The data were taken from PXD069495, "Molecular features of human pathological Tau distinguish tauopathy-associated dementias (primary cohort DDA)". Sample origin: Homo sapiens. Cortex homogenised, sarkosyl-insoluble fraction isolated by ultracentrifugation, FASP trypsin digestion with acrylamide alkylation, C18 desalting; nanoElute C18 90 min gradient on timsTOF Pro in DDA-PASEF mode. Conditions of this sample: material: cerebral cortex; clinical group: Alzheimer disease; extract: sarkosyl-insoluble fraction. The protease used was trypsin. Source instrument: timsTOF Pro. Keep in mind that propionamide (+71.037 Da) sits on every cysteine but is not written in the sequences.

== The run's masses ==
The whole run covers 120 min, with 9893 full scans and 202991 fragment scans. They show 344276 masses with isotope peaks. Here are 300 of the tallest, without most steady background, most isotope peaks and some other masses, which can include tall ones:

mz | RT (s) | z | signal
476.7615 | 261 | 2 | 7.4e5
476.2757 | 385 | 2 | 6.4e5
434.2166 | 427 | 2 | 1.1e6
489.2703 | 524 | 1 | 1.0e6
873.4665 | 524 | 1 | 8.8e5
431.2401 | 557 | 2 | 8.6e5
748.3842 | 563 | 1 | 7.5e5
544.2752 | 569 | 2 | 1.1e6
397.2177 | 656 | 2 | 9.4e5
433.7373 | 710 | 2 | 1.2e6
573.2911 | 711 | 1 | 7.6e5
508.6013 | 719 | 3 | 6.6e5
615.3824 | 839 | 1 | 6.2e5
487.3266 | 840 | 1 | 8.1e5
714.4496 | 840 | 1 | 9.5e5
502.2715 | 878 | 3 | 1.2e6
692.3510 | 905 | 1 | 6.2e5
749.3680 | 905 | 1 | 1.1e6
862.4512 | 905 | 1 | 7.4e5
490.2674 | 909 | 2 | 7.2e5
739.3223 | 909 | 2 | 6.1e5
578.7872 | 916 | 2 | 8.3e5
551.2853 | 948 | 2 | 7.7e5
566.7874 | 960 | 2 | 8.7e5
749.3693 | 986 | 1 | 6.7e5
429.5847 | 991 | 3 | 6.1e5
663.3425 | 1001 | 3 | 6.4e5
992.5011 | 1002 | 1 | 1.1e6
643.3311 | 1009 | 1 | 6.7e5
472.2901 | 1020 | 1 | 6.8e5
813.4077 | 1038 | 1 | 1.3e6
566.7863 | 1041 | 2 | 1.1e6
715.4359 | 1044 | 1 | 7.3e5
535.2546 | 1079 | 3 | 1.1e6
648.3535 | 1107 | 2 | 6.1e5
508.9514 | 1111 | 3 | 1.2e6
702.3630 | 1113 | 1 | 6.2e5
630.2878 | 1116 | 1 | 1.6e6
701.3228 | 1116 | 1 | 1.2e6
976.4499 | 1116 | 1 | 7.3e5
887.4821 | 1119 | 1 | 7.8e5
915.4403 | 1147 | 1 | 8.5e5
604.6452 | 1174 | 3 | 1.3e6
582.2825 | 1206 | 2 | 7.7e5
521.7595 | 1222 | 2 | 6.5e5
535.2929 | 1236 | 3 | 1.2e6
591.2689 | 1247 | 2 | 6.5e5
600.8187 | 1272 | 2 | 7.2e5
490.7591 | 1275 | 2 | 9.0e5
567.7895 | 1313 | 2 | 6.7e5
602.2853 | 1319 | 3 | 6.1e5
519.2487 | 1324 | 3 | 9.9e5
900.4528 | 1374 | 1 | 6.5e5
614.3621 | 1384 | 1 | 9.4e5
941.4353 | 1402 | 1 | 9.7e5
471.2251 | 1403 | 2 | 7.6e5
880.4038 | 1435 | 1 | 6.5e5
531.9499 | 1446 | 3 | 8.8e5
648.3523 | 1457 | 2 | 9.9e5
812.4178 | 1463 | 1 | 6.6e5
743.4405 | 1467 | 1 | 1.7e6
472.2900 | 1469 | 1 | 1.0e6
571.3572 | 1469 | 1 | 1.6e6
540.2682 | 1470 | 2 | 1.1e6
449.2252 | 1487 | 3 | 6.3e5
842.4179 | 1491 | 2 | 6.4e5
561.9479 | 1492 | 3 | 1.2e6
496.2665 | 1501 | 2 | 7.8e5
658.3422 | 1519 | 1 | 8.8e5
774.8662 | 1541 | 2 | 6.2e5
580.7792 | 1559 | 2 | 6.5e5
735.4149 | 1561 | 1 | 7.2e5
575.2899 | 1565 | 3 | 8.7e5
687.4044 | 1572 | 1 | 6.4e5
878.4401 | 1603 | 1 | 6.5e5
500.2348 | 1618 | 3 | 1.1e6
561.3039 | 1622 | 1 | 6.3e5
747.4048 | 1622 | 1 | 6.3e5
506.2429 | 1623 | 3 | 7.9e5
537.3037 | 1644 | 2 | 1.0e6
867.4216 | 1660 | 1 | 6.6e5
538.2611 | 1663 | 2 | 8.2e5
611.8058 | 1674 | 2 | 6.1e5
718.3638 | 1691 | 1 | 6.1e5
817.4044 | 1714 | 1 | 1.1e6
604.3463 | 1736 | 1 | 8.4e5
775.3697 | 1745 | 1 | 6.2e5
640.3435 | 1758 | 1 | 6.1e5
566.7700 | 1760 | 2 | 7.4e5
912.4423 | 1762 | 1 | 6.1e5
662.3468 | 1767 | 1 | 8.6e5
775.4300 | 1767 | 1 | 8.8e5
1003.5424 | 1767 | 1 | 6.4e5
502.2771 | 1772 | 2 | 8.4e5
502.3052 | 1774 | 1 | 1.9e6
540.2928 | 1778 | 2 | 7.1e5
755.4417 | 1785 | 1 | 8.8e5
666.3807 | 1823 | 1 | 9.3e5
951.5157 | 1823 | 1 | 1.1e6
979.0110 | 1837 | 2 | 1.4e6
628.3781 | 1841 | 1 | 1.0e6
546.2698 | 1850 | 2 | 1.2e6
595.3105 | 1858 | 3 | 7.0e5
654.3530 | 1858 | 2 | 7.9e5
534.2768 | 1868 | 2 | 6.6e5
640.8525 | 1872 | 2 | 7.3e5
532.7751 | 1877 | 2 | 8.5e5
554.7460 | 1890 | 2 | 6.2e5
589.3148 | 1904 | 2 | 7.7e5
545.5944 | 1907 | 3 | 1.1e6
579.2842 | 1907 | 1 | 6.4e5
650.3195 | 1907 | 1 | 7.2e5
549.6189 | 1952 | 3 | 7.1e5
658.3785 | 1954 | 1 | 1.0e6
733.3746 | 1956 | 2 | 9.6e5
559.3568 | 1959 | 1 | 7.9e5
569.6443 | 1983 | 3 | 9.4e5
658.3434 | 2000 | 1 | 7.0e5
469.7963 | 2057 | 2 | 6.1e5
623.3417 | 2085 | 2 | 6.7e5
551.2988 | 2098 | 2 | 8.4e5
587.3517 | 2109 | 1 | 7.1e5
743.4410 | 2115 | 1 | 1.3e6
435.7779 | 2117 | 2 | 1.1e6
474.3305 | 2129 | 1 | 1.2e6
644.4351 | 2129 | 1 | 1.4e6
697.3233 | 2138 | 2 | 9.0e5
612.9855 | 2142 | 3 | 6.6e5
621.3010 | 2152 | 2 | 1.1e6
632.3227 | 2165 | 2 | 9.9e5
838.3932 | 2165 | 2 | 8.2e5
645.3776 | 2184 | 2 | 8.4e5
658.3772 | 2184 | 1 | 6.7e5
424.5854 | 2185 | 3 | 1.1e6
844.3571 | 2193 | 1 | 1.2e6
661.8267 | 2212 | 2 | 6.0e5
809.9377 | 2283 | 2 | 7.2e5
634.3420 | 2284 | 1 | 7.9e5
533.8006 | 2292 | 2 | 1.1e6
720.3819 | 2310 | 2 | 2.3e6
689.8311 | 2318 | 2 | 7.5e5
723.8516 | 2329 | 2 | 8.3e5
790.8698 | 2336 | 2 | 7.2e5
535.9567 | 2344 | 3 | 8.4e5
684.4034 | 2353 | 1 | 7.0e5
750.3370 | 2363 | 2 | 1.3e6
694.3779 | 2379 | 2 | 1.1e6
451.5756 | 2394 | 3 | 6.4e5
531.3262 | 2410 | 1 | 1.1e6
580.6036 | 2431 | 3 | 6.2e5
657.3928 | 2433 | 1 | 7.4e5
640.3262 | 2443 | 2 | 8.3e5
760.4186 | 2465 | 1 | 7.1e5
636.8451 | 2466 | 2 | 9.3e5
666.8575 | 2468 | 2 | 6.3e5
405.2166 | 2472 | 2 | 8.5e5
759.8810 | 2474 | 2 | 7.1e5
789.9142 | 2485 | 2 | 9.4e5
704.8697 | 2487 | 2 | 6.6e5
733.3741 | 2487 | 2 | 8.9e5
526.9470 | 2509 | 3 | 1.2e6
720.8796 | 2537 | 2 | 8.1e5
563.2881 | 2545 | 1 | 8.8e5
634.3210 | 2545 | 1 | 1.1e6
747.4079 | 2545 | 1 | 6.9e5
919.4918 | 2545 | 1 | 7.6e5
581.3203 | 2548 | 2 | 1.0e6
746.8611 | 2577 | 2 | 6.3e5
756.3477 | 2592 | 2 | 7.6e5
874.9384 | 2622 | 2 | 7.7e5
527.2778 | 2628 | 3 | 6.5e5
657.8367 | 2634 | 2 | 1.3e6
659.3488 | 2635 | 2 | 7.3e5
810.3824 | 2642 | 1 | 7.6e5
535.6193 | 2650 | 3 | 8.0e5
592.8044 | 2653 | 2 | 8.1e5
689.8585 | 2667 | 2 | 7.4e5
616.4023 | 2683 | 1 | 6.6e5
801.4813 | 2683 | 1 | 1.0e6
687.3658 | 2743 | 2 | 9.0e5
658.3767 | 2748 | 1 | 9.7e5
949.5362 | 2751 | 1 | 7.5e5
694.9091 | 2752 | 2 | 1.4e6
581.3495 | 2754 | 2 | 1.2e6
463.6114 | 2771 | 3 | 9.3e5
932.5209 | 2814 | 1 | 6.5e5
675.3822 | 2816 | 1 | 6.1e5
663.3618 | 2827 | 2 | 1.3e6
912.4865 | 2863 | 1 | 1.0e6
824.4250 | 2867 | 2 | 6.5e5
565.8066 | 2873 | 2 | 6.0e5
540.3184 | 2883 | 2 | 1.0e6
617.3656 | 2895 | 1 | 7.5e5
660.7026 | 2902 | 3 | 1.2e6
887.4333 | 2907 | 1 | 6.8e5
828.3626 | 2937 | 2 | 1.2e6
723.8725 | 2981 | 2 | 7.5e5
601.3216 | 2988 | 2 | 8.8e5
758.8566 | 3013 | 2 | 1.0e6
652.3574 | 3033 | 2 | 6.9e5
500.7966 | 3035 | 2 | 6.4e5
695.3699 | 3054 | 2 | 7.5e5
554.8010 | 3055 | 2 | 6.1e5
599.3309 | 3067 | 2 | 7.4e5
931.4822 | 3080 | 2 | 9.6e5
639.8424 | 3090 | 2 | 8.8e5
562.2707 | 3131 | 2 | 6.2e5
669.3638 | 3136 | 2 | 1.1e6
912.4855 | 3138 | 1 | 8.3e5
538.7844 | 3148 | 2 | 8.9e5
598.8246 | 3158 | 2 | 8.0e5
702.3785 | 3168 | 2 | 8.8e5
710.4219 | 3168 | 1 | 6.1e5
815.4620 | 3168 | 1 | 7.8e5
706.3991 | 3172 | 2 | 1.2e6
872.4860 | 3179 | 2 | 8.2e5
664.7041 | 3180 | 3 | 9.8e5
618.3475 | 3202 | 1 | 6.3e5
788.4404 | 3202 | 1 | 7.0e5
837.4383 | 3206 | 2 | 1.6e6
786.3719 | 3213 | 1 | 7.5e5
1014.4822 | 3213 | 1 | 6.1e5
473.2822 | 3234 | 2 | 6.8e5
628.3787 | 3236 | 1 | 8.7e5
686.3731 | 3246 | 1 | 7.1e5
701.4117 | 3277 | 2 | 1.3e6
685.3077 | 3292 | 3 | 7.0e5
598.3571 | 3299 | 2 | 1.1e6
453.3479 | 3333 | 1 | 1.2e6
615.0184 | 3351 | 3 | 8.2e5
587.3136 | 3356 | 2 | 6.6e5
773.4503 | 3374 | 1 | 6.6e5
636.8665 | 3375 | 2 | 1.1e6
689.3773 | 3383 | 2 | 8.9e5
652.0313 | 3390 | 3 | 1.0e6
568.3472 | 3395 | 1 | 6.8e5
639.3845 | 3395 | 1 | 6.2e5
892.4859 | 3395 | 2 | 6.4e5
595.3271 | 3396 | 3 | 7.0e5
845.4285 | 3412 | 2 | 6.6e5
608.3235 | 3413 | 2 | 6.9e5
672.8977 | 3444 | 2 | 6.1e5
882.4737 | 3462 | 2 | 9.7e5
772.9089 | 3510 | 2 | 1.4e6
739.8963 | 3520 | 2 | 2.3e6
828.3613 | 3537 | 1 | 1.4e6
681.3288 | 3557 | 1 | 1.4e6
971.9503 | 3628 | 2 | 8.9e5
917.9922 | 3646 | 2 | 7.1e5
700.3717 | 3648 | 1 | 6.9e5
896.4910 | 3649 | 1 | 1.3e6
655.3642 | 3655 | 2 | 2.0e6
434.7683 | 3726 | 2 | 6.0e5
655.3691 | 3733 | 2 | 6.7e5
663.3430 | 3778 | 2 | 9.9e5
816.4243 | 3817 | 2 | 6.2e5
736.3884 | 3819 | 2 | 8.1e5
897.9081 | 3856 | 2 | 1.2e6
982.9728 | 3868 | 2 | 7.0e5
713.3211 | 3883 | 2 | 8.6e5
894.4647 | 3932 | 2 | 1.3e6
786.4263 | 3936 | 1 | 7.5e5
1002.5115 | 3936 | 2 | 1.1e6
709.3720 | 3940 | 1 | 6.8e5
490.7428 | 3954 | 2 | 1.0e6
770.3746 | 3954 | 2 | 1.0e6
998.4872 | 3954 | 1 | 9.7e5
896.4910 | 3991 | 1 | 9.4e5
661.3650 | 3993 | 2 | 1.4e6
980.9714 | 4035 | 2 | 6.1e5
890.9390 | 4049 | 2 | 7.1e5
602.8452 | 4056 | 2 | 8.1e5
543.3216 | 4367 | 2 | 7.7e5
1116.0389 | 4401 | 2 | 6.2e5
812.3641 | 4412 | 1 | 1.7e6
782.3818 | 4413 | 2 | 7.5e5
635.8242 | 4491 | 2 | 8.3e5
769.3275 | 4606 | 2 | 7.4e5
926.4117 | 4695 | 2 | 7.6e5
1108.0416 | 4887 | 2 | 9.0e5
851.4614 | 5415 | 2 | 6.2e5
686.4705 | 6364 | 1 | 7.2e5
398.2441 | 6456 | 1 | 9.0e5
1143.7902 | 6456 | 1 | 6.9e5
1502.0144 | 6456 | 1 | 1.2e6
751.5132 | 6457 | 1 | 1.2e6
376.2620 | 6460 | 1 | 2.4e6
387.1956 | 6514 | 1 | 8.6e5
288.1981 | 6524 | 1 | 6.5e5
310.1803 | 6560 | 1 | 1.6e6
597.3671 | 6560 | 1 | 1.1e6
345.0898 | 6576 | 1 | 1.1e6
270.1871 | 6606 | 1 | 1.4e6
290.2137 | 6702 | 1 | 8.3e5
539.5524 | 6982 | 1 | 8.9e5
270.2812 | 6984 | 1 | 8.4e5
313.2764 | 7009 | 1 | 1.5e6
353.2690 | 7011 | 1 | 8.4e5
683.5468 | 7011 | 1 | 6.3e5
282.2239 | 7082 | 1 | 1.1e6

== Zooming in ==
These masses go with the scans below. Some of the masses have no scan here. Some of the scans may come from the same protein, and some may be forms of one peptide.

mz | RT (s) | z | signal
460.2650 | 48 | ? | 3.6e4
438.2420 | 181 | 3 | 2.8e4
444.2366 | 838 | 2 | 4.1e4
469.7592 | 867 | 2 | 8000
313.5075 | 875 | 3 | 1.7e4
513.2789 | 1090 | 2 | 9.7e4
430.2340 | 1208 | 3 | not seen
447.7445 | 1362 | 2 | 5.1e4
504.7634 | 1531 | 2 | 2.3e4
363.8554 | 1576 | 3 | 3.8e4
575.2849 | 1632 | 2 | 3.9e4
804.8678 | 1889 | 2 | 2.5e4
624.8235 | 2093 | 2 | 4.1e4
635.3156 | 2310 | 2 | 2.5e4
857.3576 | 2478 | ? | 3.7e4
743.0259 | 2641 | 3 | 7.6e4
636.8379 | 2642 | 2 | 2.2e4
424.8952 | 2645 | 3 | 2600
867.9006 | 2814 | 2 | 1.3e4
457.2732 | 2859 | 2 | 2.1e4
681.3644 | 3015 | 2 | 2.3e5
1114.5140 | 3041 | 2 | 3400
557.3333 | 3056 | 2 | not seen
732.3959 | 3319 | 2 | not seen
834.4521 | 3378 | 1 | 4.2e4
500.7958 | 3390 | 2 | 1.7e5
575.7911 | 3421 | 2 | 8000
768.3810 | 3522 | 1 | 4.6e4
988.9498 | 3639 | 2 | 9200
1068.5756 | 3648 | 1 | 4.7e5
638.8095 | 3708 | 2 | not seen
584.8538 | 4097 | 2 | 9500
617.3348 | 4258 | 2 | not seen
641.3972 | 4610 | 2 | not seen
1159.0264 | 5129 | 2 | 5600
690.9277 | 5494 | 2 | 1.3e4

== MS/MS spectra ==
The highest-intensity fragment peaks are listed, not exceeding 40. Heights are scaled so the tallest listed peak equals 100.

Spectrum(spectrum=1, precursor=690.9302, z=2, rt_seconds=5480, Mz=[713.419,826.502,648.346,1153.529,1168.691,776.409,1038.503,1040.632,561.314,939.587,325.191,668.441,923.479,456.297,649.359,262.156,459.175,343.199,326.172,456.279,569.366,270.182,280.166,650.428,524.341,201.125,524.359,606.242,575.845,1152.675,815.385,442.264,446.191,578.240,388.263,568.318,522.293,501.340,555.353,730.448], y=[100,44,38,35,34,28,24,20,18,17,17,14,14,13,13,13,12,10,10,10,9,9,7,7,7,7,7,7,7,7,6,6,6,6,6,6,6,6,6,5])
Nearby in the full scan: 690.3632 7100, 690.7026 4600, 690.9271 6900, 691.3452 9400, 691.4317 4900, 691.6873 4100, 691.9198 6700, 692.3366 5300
Assignment: VLGATLLPDLIQK, probability 99%
Source protein: Puromycin-sensitive aminopeptidase (NPEPPS, P55786)
Fragment matches: 388.263: y3, 501.340: y4, 713.419: y6, 826.502: y7, 939.587: y8, 1040.632: y9, 1168.691: y11, 270.182: b3, 442.264: b5, 555.353: b6, 668.441: b7, 575.845: y11-H2O++, 650.428: b7-H2O, 326.172: int. LPD, 343.199: int. LGAT
Probable co-eluting peptide: DLDDFQSWLSR, 2+, precursor 691.32. Ions: 459.175: b4, 561.314: y4, 606.242: b5, 648.346: y5, 776.409: y6, 923.479: y7, 1038.503: y8, 1153.529: y9

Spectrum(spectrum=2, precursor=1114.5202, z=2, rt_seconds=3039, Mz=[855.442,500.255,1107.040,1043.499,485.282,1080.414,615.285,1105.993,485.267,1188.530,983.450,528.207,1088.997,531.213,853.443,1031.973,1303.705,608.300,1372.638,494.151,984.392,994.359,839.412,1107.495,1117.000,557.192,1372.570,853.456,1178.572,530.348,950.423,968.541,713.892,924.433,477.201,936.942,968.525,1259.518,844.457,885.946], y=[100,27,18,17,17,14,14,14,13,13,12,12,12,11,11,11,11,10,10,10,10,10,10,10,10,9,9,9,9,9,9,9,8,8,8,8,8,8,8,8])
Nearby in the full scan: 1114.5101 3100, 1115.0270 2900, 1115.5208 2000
Assignment: N(deam)LHQSNFSLSGAQIDDNNPR, probability 20%; NLHQSN(deam)FSLSGAQIDDNNPR, probability 15%; NLHQ(deam)SNFSLSGAQIDDNNPR, probability 10%; NLHQSNFSLSGAQ(deam)IDDNNPR, probability 5%
Same sequence; the site is what is uncertain.
Source protein: Dihydropyrimidinase-related protein 1 (CRMP1, Q14194), if the peptide is right
Fragment matches under the best match: 500.255: y4, 615.285: y5, 477.201: b4-NH3, 1105.993: parent-NH3++

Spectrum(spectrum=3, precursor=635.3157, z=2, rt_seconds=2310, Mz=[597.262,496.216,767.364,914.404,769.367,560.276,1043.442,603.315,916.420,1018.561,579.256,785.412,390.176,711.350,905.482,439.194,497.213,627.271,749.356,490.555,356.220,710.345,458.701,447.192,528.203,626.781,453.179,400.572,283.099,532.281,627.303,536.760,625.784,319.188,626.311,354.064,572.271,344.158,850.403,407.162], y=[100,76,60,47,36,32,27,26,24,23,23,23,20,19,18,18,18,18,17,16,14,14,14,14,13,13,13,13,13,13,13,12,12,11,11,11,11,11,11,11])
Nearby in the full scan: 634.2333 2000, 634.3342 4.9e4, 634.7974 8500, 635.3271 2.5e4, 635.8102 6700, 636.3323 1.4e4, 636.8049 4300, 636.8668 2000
Assignment: ILEM(ox)GITGPEGH, probability 99%
Source protein: Dihydropyrimidinase-related protein 1 (CRMP1, Q14194)
Fragment matches: 439.194: y4, 496.216: y5, 597.262: y6, 710.345: y7, 767.364: y8, 914.404: y9, 1043.442: y10, 356.220: b3, 560.276: b5, 579.256: y6-H2O, 749.356: y8-H2O, 850.403: y9-CH4SO, 532.281: a5, 603.315: parent-CH4SO++, 626.311: parent-H2O++, 447.192: int. LEM(ox)G

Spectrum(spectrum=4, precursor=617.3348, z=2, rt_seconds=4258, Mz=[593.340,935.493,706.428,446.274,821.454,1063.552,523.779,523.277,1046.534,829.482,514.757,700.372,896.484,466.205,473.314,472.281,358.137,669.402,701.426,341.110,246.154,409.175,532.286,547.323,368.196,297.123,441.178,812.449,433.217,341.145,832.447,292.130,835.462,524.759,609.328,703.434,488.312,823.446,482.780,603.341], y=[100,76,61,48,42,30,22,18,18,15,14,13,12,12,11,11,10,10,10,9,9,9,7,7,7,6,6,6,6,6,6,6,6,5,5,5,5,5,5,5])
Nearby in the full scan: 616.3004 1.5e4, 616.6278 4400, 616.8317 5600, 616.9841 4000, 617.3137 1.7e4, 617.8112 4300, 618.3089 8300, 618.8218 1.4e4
Assignment: GLQNDLFSLAR, probability 99%
Source protein: Puromycin-sensitive aminopeptidase (NPEPPS, P55786)
Fragment matches: 246.154: y2, 446.274: y4, 593.340: y5, 706.428: y6, 821.454: y7, 935.493: y8, 1063.552: y9, 532.286: y9++, 1046.534: y9-NH3, 523.277: y9-H2O++, 358.137: int. QND, 523.779: y9-H2O++ iso1

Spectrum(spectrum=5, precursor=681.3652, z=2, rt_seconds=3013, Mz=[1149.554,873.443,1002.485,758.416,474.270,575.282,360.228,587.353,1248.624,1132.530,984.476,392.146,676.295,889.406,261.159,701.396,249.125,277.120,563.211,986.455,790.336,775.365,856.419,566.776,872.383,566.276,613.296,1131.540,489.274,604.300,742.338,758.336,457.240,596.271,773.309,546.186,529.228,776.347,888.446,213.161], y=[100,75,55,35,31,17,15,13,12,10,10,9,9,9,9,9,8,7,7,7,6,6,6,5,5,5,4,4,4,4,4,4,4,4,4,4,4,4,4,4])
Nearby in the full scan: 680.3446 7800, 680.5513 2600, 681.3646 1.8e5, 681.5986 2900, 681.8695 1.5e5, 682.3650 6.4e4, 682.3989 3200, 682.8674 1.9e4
Assignment: IVFEDGNINVNK, probability 99%
Source protein: Dihydropyrimidinase-related protein 1 (CRMP1, Q14194)
Fragment matches: 261.159: y2, 474.270: y4, 587.353: y5, 701.396: y6, 758.416: y7, 873.443: y8, 1149.554: y10, 575.282: y10++, 1248.624: y11, 213.161: b2, 360.228: b3, 489.274: b4, 604.300: b5, 775.365: b7, 888.446: b8, 1002.485: b9, 457.240: y4-NH3, 856.419: y8-NH3, 1131.540: y10-H2O, 1132.530: y10-NH3, 566.276: y10-H2O++, 566.776: y10-NH3++, 758.336: b7-NH3, 984.476: b9-H2O, 249.125: int. FE-CO, 277.120: int. FE, 392.146: int. FED

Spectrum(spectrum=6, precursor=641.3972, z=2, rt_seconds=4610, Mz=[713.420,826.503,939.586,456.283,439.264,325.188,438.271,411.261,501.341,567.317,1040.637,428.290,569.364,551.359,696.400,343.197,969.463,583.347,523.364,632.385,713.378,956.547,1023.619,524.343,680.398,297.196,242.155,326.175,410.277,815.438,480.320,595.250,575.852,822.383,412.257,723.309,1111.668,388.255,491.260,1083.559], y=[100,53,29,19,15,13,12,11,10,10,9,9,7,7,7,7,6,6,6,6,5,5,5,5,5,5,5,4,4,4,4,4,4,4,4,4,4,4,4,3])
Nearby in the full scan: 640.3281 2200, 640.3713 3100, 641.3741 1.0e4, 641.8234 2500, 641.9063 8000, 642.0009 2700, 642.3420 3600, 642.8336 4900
Against scan 1, the neutral mass is about 99.07 Da lighter. Recurring here: that scan's y3, y4, y6, y7, y8 and y9. Moved by the same mass: scan 1's b5 to 343.197 (b4 here), b6 to 456.283 (b5 here), b7 to 569.364 (b6 here).
Assignment: LGATLLPDLIQK, probability 99%
Source protein: Puromycin-sensitive aminopeptidase (NPEPPS, P55786)
Fragment matches: 388.255: y3, 501.341: y4, 713.420: y6, 826.503: y7, 939.586: y8, 1040.637: y9, 1111.668: y10, 343.197: b4, 456.283: b5, 569.364: b6, 696.400: y6-NH3, 1023.619: y9-NH3, 575.852: y11-H2O++, 325.188: b4-H2O, 438.271: b5-H2O, 551.359: b6-H2O, 632.385: parent-H2O++, 567.317: int. PDLIQ

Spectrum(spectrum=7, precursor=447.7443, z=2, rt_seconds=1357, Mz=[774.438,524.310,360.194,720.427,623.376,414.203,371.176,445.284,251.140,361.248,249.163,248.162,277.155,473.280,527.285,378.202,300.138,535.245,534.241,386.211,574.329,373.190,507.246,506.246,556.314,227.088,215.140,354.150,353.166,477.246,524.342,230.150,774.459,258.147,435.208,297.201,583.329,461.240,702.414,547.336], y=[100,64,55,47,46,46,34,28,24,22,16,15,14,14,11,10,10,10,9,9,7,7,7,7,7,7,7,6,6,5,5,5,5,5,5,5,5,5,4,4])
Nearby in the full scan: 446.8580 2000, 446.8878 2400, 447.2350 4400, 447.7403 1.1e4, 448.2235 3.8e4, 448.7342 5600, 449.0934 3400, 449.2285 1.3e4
Assignment: CPVYITK, probability 99%
Source protein: Dihydropyrimidinase-related protein 1 (CRMP1, Q14194)
Fragment matches: 248.162: y2, 361.248: y3, 524.310: y4, 623.376: y5, 720.427: y6, 371.176: b3, 534.241: b4, 230.150: y2-H2O, 702.414: y6-H2O, 353.166: b3-H2O, 506.246: a4, 360.194: int. PVY, 378.202: int. YIT, 473.280: int. PVYI, 574.329: int. PVYIT

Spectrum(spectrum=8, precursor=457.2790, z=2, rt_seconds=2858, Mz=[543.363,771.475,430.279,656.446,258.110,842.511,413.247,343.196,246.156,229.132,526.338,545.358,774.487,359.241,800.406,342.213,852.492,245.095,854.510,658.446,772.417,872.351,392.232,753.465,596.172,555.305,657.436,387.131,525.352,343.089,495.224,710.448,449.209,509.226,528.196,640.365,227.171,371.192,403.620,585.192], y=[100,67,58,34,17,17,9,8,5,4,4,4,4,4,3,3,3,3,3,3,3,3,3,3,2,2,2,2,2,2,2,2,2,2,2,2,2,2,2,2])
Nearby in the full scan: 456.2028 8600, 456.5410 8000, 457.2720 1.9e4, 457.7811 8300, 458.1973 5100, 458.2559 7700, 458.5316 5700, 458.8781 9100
Assignment: AADIIALAR, probability 99%
Source protein: Dihydropyrimidinase-related protein 1 (CRMP1, Q14194)
Fragment matches: 246.156: y2, 359.241: y3, 430.279: y4, 543.363: y5, 656.446: y6, 771.475: y7, 842.511: y8, 258.110: b3, 371.192: b4, 229.132: y2-NH3, 342.213: y3-NH3, 413.247: y4-NH3, 526.338: y5-NH3, 753.465: y7-H2O, 343.196: a4

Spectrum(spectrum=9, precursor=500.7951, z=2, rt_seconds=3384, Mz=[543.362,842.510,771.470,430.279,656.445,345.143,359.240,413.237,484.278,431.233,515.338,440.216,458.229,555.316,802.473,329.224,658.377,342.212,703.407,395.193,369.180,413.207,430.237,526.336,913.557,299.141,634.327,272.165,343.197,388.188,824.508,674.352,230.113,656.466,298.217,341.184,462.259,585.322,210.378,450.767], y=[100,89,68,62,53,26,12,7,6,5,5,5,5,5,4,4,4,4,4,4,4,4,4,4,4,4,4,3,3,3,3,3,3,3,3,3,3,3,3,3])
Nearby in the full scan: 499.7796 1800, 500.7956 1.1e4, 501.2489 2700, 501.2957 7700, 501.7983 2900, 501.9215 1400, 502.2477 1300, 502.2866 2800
Compared with scan 8, the neutral mass is about 87.03 Da heavier. Recurring here: scan 8's y3, y4, y5, y6, y7 and y8. Shifted by that mass: that scan's b3 to 345.143 (b4 here), b4 to 458.229 (b5 here).
Assignment: SAADIIALAR, probability 99%
Source protein: Dihydropyrimidinase-related protein 1 (CRMP1, Q14194)
Fragment matches: 359.240: y3, 430.279: y4, 543.362: y5, 656.445: y6, 771.470: y7, 842.510: y8, 913.557: y9, 230.113: b3, 345.143: b4, 458.229: b5, 342.212: y3-NH3, 526.336: y5-NH3, 824.508: y8-H2O, 440.216: b5-H2O, 413.237: int. ADII

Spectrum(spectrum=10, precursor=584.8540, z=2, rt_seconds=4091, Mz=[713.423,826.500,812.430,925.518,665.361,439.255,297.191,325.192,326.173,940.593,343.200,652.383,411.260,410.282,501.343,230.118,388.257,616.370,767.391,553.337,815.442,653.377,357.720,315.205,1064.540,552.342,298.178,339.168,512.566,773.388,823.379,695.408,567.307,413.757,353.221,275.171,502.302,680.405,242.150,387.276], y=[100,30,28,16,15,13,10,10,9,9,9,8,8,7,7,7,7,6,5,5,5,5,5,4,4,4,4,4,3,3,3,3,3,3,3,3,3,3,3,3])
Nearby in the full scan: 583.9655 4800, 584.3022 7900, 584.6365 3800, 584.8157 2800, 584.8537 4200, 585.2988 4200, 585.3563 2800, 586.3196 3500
Compared with scan 6, the neutral mass is about 113.09 Da lighter. Recurring here: that scan's y3, y4, y6 and y7. Shifted by that mass: that scan's b4 to 230.118 (b3 here), b5 to 343.200 (b4 here).
Assignment: GATLLPDLIQK, probability 99%
Source protein: Puromycin-sensitive aminopeptidase (NPEPPS, P55786)
Fragment matches: 275.171: y2, 388.257: y3, 501.343: y4, 616.370: y5, 713.423: y6, 826.500: y7, 413.757: y7++, 230.118: b3, 343.200: b4, 553.337: b6, 695.408: y6-H2O, 325.192: b4-H2O, 315.205: a4, 242.150: int. IQ, 326.173: int. LPD, 439.255: int. LLPD

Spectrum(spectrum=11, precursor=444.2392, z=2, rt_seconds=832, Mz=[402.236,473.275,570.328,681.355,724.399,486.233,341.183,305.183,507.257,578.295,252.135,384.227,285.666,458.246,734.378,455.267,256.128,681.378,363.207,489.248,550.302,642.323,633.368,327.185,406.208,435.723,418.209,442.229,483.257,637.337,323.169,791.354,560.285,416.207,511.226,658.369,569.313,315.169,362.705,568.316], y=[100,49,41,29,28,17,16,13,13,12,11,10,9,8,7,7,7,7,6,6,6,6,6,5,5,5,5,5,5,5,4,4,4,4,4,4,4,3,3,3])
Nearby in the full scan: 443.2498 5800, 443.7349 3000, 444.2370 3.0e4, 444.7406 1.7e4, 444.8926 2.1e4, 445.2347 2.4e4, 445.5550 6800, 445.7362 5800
Assignment: YAT(-h2o)PAPSAK, probability 90%
Source protein: Dihydropyrimidinase-related protein 1 (CRMP1, Q14194)
Fragment matches: 305.183: y3, 402.236: y4, 473.275: y5, 570.328: y6, 285.666: y6++, 327.185: y7++, 724.399: y8, 362.705: y8++, 486.233: b5, 384.227: y4-H2O, 455.267: y5-H2O, 435.723: parent-NH3++, 252.135: int. AT(-h2o)P, 256.128: int. APS

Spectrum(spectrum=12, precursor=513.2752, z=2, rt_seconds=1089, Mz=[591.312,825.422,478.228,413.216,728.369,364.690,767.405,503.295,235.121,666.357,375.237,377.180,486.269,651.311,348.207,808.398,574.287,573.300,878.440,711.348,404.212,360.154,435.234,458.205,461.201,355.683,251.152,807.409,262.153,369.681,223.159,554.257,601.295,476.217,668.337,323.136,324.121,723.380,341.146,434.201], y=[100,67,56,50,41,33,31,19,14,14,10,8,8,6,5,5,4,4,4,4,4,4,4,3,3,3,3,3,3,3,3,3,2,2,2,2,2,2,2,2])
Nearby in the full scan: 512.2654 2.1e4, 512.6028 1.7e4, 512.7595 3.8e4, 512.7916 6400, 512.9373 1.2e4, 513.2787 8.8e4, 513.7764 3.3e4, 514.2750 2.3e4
Assignment: SIPHITSDR, probability 99%
Source protein: Dihydropyrimidinase-related protein 1 (CRMP1, Q14194)
Fragment matches: 377.180: y3, 478.228: y4, 591.312: y5, 728.369: y6, 364.690: y6++, 825.422: y7, 413.216: y7++, 435.234: b4, 360.154: y3-NH3, 461.201: y4-NH3, 573.300: y5-H2O, 574.287: y5-NH3, 711.348: y6-NH3, 355.683: y6-H2O++, 807.409: y7-H2O, 808.398: y7-NH3, 404.212: y7-H2O++, 235.121: int. PH, 251.152: int. HI, 348.207: int. IPH, 651.311: int. PHITSD

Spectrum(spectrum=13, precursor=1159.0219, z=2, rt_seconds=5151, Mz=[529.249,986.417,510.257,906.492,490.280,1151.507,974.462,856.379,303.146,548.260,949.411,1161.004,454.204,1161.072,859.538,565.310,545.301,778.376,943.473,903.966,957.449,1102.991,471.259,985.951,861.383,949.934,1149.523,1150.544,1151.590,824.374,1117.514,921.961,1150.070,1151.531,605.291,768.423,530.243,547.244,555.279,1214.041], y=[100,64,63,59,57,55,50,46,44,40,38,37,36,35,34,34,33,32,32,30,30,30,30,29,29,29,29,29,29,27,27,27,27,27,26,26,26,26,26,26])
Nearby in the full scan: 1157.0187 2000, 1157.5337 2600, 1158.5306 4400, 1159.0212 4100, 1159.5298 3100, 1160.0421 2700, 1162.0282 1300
Assignment: MTLSNPSELDELMSEEAYEK picked at isotope +1, probability 30%; HFFTSFGARDRTYM(ox)MMFR, probability 25%
Source protein: Glycine cleavage system H protein, mitochondrial (GCSH, P23434), if the peptide is right
Fragment matches under the best match: 510.257: y4, 986.417: y8, 547.244: b5, 529.249: b5-H2O, 1149.523: parent-H2O++

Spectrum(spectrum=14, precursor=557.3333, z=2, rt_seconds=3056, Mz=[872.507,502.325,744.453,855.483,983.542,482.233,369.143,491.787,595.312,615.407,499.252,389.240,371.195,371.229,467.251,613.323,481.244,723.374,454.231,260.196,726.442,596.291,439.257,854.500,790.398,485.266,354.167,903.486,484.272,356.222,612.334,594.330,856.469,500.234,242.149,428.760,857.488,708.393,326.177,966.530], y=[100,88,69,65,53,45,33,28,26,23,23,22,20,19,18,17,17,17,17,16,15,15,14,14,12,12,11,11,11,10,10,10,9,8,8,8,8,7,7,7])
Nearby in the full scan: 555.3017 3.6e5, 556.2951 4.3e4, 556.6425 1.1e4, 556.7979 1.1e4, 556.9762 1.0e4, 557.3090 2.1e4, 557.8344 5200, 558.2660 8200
Assignment: LQQEILELK, probability 99%
Source protein: Janus kinase and microtubule-interacting protein 1 (JAKMIP1, Q96N16)
Fragment matches: 260.196: y2, 389.240: y3, 502.325: y4, 615.407: y5, 744.453: y6, 872.507: y7, 242.149: b2, 499.252: b4, 612.334: b5, 371.229: y3-H2O, 726.442: y6-H2O, 854.500: y7-H2O, 855.483: y7-NH3, 983.542: y8-NH3, 491.787: y8-H2O++, 481.244: b4-H2O, 594.330: b5-H2O, 595.312: b5-NH3, 708.393: b6-NH3, 371.195: int. QEI

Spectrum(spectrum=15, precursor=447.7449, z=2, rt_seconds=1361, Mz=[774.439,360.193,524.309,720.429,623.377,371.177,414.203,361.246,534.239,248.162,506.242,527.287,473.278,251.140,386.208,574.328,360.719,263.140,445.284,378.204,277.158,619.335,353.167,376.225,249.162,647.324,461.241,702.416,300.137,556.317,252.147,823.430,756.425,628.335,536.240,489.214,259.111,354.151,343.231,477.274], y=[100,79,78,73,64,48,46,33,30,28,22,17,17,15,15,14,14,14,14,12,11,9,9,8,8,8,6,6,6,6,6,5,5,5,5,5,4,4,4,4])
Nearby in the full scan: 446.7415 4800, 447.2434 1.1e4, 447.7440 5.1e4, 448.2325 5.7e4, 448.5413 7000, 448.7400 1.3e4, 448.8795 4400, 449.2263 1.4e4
The same precursor as scan 7 and at about the same time. The peaks in common include scan 7's b3, b4, y2, y3, y4, y5 and y6.
Assignment: CPVYITK, probability 99%
Source protein: Dihydropyrimidinase-related protein 1 (CRMP1, Q14194)
Fragment matches: 248.162: y2, 361.246: y3, 524.309: y4, 623.377: y5, 720.429: y6, 360.719: y6++, 371.177: b3, 534.239: b4, 647.324: b5, 343.231: y3-H2O, 702.416: y6-H2O, 353.167: b3-H2O, 506.242: a4, 249.162: int. YI-CO, 263.140: int. VY, 277.158: int. YI, 360.193: int. PVY, 376.225: int. VYI, 378.204: int. YIT, 473.278: int. PVYI, 477.274: int. VYIT, 574.328: int. PVYIT

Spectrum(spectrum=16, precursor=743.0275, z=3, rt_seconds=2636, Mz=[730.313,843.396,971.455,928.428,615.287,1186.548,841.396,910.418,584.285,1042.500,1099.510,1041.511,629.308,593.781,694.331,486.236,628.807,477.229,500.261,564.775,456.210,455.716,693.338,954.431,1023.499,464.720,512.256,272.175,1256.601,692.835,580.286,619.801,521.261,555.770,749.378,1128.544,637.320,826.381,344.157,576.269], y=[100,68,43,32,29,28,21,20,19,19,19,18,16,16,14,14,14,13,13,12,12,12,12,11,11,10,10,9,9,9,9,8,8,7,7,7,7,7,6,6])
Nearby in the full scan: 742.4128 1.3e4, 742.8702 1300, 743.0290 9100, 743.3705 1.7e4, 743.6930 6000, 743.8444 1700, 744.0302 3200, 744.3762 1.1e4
Assignment: NLHQSNFSLSGAQIDDNNPR, probability 99%
Source protein: Dihydropyrimidinase-related protein 1 (CRMP1, Q14194)
Fragment matches: 272.175: y2, 500.261: y4, 615.287: y5, 730.313: y6, 843.396: y7, 971.455: y8, 486.236: y8++, 1042.500: y9, 1099.510: y10, 1186.548: y11, 593.781: y11++, 580.286: b5, 694.331: b6, 841.396: b7, 928.428: b8, 464.720: b8++, 1041.511: b9, 521.261: b9++, 1128.544: b10, 564.775: b10++, 1256.601: b12, 628.807: b12++, 692.835: b13++, 749.378: b14++, 954.431: y8-NH3, 477.229: y8-H2O++, 910.418: b8-H2O, 455.716: b8-H2O++, 456.210: b8-NH3++, 1023.499: b9-H2O, 512.256: b9-H2O++, 555.770: b10-H2O++, 584.285: b11-H2O++, 619.801: b12-H2O++, 344.157: int. SGAQ, 629.308: b12++ iso1, 693.338: b13++ iso1

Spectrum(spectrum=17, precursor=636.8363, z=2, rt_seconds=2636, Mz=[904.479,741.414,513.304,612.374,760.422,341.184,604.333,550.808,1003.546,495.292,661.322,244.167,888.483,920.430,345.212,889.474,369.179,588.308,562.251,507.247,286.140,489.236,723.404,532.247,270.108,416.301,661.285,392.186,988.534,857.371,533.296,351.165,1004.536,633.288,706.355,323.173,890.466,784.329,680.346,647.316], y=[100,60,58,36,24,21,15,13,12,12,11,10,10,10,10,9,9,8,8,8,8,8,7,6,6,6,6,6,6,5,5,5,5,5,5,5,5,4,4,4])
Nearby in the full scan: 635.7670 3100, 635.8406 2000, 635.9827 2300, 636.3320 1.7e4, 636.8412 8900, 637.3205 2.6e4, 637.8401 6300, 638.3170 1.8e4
Assignment: DGPVYEVPATPK, probability 99%
Source protein: Dihydropyrimidinase-related protein 1 (CRMP1, Q14194)
Fragment matches: 244.167: y2, 345.212: y3, 513.304: y5, 612.374: y6, 741.414: y7, 904.479: y8, 1003.546: y9, 550.808: y10++, 270.108: b3, 369.179: b4, 532.247: b5, 661.285: b6, 495.292: y5-H2O, 723.404: y7-H2O, 351.165: b4-H2O, 341.184: a4, 633.288: a6, 392.186: int. VYE, 489.236: int. PVYE, 588.308: int. PVYEV

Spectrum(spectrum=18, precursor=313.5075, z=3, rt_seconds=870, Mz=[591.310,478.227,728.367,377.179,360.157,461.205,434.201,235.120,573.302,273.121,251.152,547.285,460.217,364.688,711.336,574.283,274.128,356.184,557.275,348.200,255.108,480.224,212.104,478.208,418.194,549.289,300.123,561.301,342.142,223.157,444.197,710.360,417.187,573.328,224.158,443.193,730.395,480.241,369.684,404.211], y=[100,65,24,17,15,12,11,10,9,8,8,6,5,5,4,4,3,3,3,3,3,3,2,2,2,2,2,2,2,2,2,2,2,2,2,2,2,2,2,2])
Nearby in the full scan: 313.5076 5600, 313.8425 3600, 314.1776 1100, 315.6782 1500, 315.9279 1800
Relative to scan 12, this peptide measures about 87.04 Da lighter. Shared peaks include scan 12's y3, y4, y5, y6 and y6++. Moved by the same mass: scan 12's b4 to 348.200 (b3 here).
Assignment: IPHITSDR, probability 99%
Source protein: Dihydropyrimidinase-related protein 1 (CRMP1, Q14194)
Fragment matches: 377.179: y3, 478.227: y4, 591.310: y5, 728.367: y6, 364.688: y6++, 348.200: b3, 273.121: y2-NH3, 360.157: y3-NH3, 460.217: y4-H2O, 461.205: y4-NH3, 573.302: y5-H2O, 574.283: y5-NH3, 710.360: y6-H2O, 711.336: y6-NH3, 404.211: y7-H2O++, 223.157: int. HI-CO, 235.120: int. PH, 251.152: int. HI

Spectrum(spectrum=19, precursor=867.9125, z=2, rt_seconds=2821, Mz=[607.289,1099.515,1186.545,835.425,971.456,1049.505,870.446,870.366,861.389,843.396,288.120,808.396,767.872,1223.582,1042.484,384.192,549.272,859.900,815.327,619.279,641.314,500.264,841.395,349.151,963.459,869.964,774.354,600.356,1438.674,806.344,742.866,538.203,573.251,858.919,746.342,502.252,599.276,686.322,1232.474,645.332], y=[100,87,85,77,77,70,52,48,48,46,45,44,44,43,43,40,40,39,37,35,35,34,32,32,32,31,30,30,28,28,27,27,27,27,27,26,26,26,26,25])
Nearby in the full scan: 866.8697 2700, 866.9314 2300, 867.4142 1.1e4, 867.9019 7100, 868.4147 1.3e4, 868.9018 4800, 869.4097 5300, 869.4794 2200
Compared with scan 16, this peptide measures about 492.25 Da lighter. Recurring here: scan 16's y7, y8, y9, y10 and y11. Moved by the same mass: that scan's b7 to 349.151 (b3 here), b9 to 549.272 (b5 here).
Assignment: SNFSLSGAQIDDNNPR, probability 90%
Source protein: Dihydropyrimidinase-related protein 1 (CRMP1, Q14194)
Fragment matches: 843.396: y7, 971.456: y8, 1042.484: y9, 1099.515: y10, 1186.545: y11, 349.151: b3, 549.272: b5, 641.314: y12-H2O++, 619.279: b6-NH3, 746.342: b8-H2O

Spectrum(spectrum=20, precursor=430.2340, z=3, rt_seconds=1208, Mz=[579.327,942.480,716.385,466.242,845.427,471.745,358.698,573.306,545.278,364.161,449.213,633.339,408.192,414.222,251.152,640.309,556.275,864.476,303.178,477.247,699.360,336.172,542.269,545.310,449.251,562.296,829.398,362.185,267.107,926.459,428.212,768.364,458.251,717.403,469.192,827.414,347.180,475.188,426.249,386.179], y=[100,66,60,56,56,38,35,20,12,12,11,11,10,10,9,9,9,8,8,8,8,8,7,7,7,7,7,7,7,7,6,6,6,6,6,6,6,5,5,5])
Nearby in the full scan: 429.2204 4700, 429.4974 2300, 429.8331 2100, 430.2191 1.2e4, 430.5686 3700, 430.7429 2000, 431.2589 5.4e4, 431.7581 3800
Assignment: KAFPEHLYQR, probability 99%
Source protein: Dihydropyrimidinase-related protein 1 (CRMP1, Q14194)
Fragment matches: 303.178: y2, 466.242: y3, 579.327: y4, 716.385: y5, 358.698: y5++, 845.427: y6, 942.480: y7, 471.745: y7++, 545.278: y8++, 573.306: b5, 449.213: y3-NH3, 562.296: y4-NH3, 699.360: y5-NH3, 827.414: y6-H2O, 426.249: b4-H2O, 556.275: b5-NH3, 545.310: a5, 251.152: int. HL, 364.161: int. PEH, 477.247: int. PEHL, 640.309: int. PEHLY, 768.364: int. PEHLYQ

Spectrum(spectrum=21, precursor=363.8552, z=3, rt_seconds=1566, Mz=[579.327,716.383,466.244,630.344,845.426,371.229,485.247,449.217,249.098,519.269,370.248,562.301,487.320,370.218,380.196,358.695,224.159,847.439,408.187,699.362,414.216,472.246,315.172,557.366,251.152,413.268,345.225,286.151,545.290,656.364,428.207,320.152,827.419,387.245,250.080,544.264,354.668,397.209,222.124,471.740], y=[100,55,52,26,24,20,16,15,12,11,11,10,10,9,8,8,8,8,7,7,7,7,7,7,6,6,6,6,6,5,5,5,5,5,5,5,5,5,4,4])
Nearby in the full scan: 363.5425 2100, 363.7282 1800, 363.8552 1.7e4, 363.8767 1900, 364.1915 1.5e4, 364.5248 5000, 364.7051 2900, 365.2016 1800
Against scan 20, the neutral mass is about 199.14 Da lighter. Recurring here: that scan's y3, y4, y5, y5++, y6 and y7++.
Assignment: FPEHLYQR, probability 99%
Source protein: Dihydropyrimidinase-related protein 1 (CRMP1, Q14194)
Fragment matches: 466.244: y3, 579.327: y4, 716.383: y5, 358.695: y5++, 845.426: y6, 471.740: y7++, 286.151: y2-NH3, 449.217: y3-NH3, 562.301: y4-NH3, 699.362: y5-NH3, 827.419: y6-H2O, 414.216: y6-H2O++, 251.152: int. HL

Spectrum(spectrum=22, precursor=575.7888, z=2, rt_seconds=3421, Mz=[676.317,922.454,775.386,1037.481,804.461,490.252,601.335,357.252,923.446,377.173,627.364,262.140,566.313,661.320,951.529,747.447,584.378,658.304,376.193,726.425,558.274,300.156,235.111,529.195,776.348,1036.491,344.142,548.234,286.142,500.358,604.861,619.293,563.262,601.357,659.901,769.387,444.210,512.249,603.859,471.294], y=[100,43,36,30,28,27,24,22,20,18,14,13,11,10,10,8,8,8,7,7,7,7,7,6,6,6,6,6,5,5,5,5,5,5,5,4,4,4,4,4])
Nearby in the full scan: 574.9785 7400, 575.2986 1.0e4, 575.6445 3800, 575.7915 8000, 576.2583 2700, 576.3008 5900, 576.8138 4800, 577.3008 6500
Assignment: IDFVGELN(deam)DK, probability 99%
Source protein: Puromycin-sensitive aminopeptidase (NPEPPS, P55786) (or a close relative)
Fragment matches: 262.140: y2, 490.252: y4, 619.293: y5, 676.317: y6, 775.386: y7, 922.454: y8, 1037.481: y9, 661.320: b6, 658.304: y6-H2O, 286.142: int. VGE, 300.156: int. GEL

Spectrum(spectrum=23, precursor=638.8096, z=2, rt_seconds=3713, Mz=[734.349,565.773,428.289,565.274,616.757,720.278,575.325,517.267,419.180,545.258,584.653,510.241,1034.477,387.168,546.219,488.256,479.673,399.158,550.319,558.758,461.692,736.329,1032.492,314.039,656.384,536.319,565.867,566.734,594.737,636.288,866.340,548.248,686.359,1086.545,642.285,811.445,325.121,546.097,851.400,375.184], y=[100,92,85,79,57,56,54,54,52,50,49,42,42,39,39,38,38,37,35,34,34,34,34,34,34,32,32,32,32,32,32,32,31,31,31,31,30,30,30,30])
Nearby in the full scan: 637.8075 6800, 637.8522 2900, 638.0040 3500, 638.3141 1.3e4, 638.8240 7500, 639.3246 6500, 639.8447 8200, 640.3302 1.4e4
Assignment: FPCWDEPAIK, probability 99%
Source protein: Puromycin-sensitive aminopeptidase (NPEPPS, P55786)
Fragment matches: 428.289: y4, 1032.492: y8, 565.274: y9++, 419.180: b3, 720.278: b5, 565.773: y9++ iso1

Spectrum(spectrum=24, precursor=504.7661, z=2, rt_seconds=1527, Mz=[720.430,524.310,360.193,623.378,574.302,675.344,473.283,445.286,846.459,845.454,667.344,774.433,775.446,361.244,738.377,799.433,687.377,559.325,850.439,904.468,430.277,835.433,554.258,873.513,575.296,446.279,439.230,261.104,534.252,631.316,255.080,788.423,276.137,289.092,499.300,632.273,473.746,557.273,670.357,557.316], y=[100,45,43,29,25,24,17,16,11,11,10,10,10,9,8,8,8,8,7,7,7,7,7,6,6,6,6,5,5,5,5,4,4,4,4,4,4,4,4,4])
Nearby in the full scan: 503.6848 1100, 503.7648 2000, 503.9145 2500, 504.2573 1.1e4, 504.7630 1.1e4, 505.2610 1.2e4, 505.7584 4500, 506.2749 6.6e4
Compared with scan 15, this peptide measures about 114.04 Da heavier. Shared peaks include scan 15's y3, y4, y5 and y6.
Assignment: NCPVYITK, probability 98%
Source protein: Dihydropyrimidinase-related protein 1 (CRMP1, Q14194)
Fragment matches: 361.244: y3, 524.310: y4, 623.378: y5, 720.430: y6, 289.092: b2, 439.230: y7-NH3++, 261.104: a2, 360.193: int. PVY

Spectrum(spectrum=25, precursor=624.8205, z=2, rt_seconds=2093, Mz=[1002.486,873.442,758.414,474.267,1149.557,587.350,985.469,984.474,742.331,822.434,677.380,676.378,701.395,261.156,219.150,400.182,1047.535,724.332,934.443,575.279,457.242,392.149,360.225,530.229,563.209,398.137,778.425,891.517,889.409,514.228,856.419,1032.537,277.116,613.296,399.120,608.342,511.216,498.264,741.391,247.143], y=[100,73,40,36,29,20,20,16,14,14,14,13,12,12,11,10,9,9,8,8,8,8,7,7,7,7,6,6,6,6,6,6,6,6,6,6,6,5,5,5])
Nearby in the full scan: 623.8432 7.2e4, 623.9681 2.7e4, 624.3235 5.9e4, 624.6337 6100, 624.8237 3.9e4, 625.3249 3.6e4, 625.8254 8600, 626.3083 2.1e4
Relative to scan 5, the neutral mass is about 113.09 Da lighter. Shared peaks include scan 5's y2, y4, y5, y6, y7, y8, y10 and y10++. Shifted by that mass: that scan's b3 to 247.143 (b2 here), b9 to 889.409 (b8 here).
Assignment: VFEDGNINVNK, probability 99%
Source protein: Dihydropyrimidinase-related protein 1 (CRMP1, Q14194)
Fragment matches: 261.156: y2, 360.225: y3, 474.267: y4, 587.350: y5, 701.395: y6, 758.414: y7, 873.442: y8, 1002.486: y9, 1149.557: y10, 575.279: y10++, 247.143: b2, 889.409: b8, 457.242: y4-NH3, 741.391: y7-NH3, 856.419: y8-NH3, 984.474: y9-H2O, 985.469: y9-NH3, 530.229: b5-H2O, 219.150: a2, 277.116: int. FE, 400.182: int. DGNI

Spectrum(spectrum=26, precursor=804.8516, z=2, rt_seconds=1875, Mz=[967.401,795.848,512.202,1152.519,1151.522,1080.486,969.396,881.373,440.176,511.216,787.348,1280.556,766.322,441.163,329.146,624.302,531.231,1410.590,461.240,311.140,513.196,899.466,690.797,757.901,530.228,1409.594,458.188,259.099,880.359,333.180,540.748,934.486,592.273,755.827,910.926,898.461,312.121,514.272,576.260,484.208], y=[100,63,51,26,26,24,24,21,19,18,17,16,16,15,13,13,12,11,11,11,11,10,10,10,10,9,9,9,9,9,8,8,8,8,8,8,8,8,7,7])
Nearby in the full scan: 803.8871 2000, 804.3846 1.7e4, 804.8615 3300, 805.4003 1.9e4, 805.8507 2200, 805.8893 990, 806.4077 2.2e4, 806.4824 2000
Assignment: QAEEALSNCMQADK, probability 99%
Source protein: Janus kinase and microtubule-interacting protein 1 (JAKMIP1, Q96N16)
Fragment matches: 333.180: y3, 461.240: y4, 592.273: y5, 766.322: y6, 880.359: y7, 967.401: y8, 484.208: y8++, 1080.486: y9, 540.748: y9++, 1151.522: y10, 576.260: y10++, 1280.556: y11, 1409.594: y12, 329.146: b3, 458.188: b4, 311.140: b3-H2O, 312.121: b3-NH3, 440.176: b4-H2O, 441.163: b4-NH3, 511.216: b5-H2O, 512.202: b5-NH3, 624.302: b6-H2O, 795.848: parent-H2O++, 1152.519: y10 iso1, 1410.590: y12 iso1

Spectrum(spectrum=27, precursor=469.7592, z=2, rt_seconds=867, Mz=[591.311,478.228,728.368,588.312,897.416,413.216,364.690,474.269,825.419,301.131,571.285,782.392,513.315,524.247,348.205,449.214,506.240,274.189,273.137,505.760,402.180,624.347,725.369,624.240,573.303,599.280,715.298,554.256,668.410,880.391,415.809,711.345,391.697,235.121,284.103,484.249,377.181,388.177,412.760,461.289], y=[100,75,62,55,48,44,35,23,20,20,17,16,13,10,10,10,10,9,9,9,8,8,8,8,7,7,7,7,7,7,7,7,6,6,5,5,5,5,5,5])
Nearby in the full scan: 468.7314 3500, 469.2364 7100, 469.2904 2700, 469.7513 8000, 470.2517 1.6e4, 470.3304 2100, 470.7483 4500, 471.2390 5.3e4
Same neutral mass as scan 18, in a different charge state and at about the same time. Shared peaks include that scan's b3, y3, y4, y5, y6 and y6++.
Assignment: IPHITSDR, probability 99%
Source protein: Dihydropyrimidinase-related protein 1 (CRMP1, Q14194)
Fragment matches: 377.181: y3, 478.228: y4, 591.311: y5, 728.368: y6, 364.690: y6++, 825.419: y7, 413.216: y7++, 348.205: b3, 461.289: b4, 573.303: y5-H2O, 711.345: y6-NH3, 235.121: int. PH

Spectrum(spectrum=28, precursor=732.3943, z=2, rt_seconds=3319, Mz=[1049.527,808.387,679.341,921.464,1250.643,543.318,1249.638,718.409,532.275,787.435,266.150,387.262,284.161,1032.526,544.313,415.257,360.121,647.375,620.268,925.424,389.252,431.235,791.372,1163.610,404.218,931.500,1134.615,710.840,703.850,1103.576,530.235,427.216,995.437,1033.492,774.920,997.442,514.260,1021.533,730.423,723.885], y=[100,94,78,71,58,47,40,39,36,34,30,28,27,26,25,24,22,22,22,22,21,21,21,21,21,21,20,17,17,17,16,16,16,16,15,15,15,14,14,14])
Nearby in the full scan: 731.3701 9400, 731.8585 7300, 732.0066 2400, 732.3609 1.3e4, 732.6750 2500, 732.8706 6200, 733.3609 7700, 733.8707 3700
Assignment: LTSIQIEFQQEK, probability 99%
Source protein: Janus kinase and microtubule-interacting protein 1 (JAKMIP1, Q96N16)
Fragment matches: 404.218: y3, 532.275: y4, 679.341: y5, 808.387: y6, 921.464: y7, 1049.527: y8, 1249.638: y10, 415.257: b4, 543.318: b5, 514.260: y4-H2O, 791.372: y6-NH3, 284.161: b3-H2O, 387.262: a4, 723.885: parent-NH3++, 1250.643: y10 iso1

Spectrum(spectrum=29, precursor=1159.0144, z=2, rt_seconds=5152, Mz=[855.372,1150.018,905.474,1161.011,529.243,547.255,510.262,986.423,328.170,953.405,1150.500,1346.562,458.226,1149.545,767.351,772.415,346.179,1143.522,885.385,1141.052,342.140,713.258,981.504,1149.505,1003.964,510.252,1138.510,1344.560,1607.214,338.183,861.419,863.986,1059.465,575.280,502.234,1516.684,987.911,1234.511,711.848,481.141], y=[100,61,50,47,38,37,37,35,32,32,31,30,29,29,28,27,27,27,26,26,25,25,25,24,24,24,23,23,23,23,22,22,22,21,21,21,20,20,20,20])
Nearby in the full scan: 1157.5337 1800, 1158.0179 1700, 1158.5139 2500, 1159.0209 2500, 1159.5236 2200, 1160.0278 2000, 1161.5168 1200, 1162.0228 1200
Assignment: MTLSNPSELDELMSEEAYEK picked at isotope +1, probability 55%
Source protein: Glycine cleavage system H protein, mitochondrial (GCSH, P23434), if the peptide is right
Fragment matches: 510.252: y4, 855.372: y7, 986.423: y8, 885.385: y15++, 346.179: b3, 547.255: b5, 328.170: b3-H2O, 529.243: b5-H2O, 1149.505: parent-H2O++, 1150.018: parent-NH3++

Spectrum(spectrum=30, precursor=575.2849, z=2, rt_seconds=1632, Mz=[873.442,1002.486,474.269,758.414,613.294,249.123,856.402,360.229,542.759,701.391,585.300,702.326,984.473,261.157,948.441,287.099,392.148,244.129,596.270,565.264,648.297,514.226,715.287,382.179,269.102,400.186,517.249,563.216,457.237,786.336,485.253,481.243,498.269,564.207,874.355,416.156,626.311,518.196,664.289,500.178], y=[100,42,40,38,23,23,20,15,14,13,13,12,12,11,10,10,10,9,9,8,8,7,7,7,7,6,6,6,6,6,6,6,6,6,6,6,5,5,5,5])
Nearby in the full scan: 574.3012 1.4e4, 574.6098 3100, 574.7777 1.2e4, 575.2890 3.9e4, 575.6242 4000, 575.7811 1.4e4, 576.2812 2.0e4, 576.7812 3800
Compared with scan 25, the neutral mass is about 99.07 Da lighter. Shared peaks include scan 25's y2, y3, y4, y6, y7, y8 and y9.
Assignment: FEDGNINVNK, probability 99%
Source protein: Dihydropyrimidinase-related protein 1 (CRMP1, Q14194)
Fragment matches: 261.157: y2, 360.229: y3, 474.269: y4, 701.391: y6, 758.414: y7, 873.442: y8, 1002.486: y9, 392.148: b3, 563.216: b5, 244.129: y2-NH3, 457.237: y4-NH3, 856.402: y8-NH3, 984.473: y9-H2O, 249.123: a2, 287.099: int. DGN, 400.186: int. DGNI

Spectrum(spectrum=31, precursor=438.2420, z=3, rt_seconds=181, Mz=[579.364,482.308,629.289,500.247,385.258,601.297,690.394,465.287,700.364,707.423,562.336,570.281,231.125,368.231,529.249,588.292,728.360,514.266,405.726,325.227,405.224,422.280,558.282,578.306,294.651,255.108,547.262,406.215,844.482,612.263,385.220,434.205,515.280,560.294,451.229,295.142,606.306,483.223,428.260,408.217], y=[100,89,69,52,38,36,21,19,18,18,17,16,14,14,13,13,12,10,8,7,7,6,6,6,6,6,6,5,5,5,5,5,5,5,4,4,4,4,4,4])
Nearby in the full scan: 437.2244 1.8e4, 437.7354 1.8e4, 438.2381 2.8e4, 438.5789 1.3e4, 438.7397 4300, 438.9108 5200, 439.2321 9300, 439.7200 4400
Assignment: S(-h2o)SPSKHQPPPIR, probability 15%; SSPS(-h2o)KHQPPPIR, probability 15%; SS(-h2o)PSKHQPPPIR, probability 15%
Same sequence; the site is what is uncertain.
Source protein: Dihydropyrimidinase-related protein 1 (CRMP1, Q14194), if the peptide is right
Fragment matches under the best match: 385.258: y3, 482.308: y4, 579.364: y5, 707.423: y6, 844.482: y7, 606.306: b6, 368.231: y3-NH3, 465.287: y4-NH3, 562.336: y5-NH3, 690.394: y6-NH3, 451.229: b5-H2O, 588.292: b6-H2O, 294.651: b6-H2O++, 295.142: b6-NH3++, 578.306: a6

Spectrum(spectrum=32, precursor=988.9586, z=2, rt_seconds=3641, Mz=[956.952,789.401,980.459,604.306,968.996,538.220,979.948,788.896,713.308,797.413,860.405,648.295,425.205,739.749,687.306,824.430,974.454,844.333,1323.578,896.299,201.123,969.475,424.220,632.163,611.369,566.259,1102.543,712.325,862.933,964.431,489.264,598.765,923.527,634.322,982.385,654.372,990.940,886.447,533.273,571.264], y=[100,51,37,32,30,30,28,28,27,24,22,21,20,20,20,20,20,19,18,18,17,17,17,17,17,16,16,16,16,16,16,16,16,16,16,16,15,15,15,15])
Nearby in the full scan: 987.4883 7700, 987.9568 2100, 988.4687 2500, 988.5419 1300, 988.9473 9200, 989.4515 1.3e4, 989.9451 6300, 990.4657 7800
Assignment: TDRTPATPEEDLDDATAR picked at isotope +3, probability 60%
Source protein: Janus kinase and microtubule-interacting protein 1 (JAKMIP1, Q96N16), if the peptide is right
Fragment matches: 533.273: y5, 648.295: y6, 969.475: b9, 598.765: b11-NH3++, 712.325: b13-H2O++

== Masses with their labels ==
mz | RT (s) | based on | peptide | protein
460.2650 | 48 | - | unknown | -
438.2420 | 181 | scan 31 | S(-h2o)SPSKHQPPPIR (only a guess) | CRMP1, if the peptide is right
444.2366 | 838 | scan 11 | YAT(-h2o)PAPSAK | CRMP1
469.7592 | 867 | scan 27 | IPHITSDR | CRMP1
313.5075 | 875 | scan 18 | IPHITSDR | CRMP1
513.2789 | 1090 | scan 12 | SIPHITSDR | CRMP1
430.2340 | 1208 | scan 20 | KAFPEHLYQR | CRMP1
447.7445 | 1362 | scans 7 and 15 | CPVYITK | CRMP1
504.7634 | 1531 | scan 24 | NCPVYITK | CRMP1
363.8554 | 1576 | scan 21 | FPEHLYQR | CRMP1
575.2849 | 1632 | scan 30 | FEDGNINVNK | CRMP1
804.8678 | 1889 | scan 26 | QAEEALSNCMQADK | JAKMIP1
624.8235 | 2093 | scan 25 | VFEDGNINVNK | CRMP1
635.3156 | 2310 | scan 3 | ILEM(ox)GITGPEGH | CRMP1
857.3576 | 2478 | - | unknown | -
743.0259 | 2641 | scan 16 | NLHQSNFSLSGAQIDDNNPR | CRMP1
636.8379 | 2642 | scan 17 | DGPVYEVPATPK | CRMP1
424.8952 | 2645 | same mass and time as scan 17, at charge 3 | DGPVYEVPATPK | CRMP1
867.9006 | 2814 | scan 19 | SNFSLSGAQIDDNNPR | CRMP1
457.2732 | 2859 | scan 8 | AADIIALAR | CRMP1
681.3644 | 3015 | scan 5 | IVFEDGNINVNK | CRMP1
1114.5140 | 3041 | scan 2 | N(deam)LHQSNFSLSGAQIDDNNPR (only a guess) | CRMP1, if the peptide is right
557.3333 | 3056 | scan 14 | LQQEILELK | JAKMIP1
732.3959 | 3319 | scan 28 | LTSIQIEFQQEK | JAKMIP1
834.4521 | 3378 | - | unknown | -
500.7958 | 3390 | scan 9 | SAADIIALAR | CRMP1
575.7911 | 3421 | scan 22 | IDFVGELN(deam)DK | NPEPPS (or a close relative)
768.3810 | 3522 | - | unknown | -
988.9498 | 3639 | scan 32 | TDRTPATPEEDLDDATAR picked at isotope +3 (uncertain) | JAKMIP1, if the peptide is right
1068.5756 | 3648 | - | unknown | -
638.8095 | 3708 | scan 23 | FPCWDEPAIK | NPEPPS
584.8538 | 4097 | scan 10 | GATLLPDLIQK | NPEPPS
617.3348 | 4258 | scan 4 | GLQNDLFSLAR | NPEPPS
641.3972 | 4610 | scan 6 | LGATLLPDLIQK | NPEPPS
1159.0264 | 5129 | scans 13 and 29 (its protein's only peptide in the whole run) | MTLSNPSELDELMSEEAYEK picked at isotope +1 (uncertain) | GCSH, if the peptide is right (rests on one peptide)
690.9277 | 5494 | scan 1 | VLGATLLPDLIQK | NPEPPS

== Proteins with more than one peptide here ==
- Scans 1, 4, 6, 10, 22 and 23: 6 peptides of Puromycin-sensitive aminopeptidase (NPEPPS, P55786). These scans cover residues 146-155, 188-197, 617-627 and 782-794 of its 919 residues. 1 of the peptides could also come from a close relative.
- Scans 3, 5, 7, 8, 9, 11, 12, 15, 16, 17, 18, 19, 20, 21, 24, 25, 27 and 30: 16 peptides of Dihydropyrimidinase-related protein 1 (CRMP1, Q14194). These scans cover residues 8-16, 212-223, 247-254, 259-268, 452-463, 472-481, 500-520 and 533-552 of its 572 residues. Scans 2 and 31 may belong here too.
- Scans 14, 26 and 28: 3 peptides of Janus kinase and microtubule-interacting protein 1 (JAKMIP1, Q96N16). These scans cover residues 30-41, 151-159 and 164-177 of its 626 residues. Scan 32 may belong here too.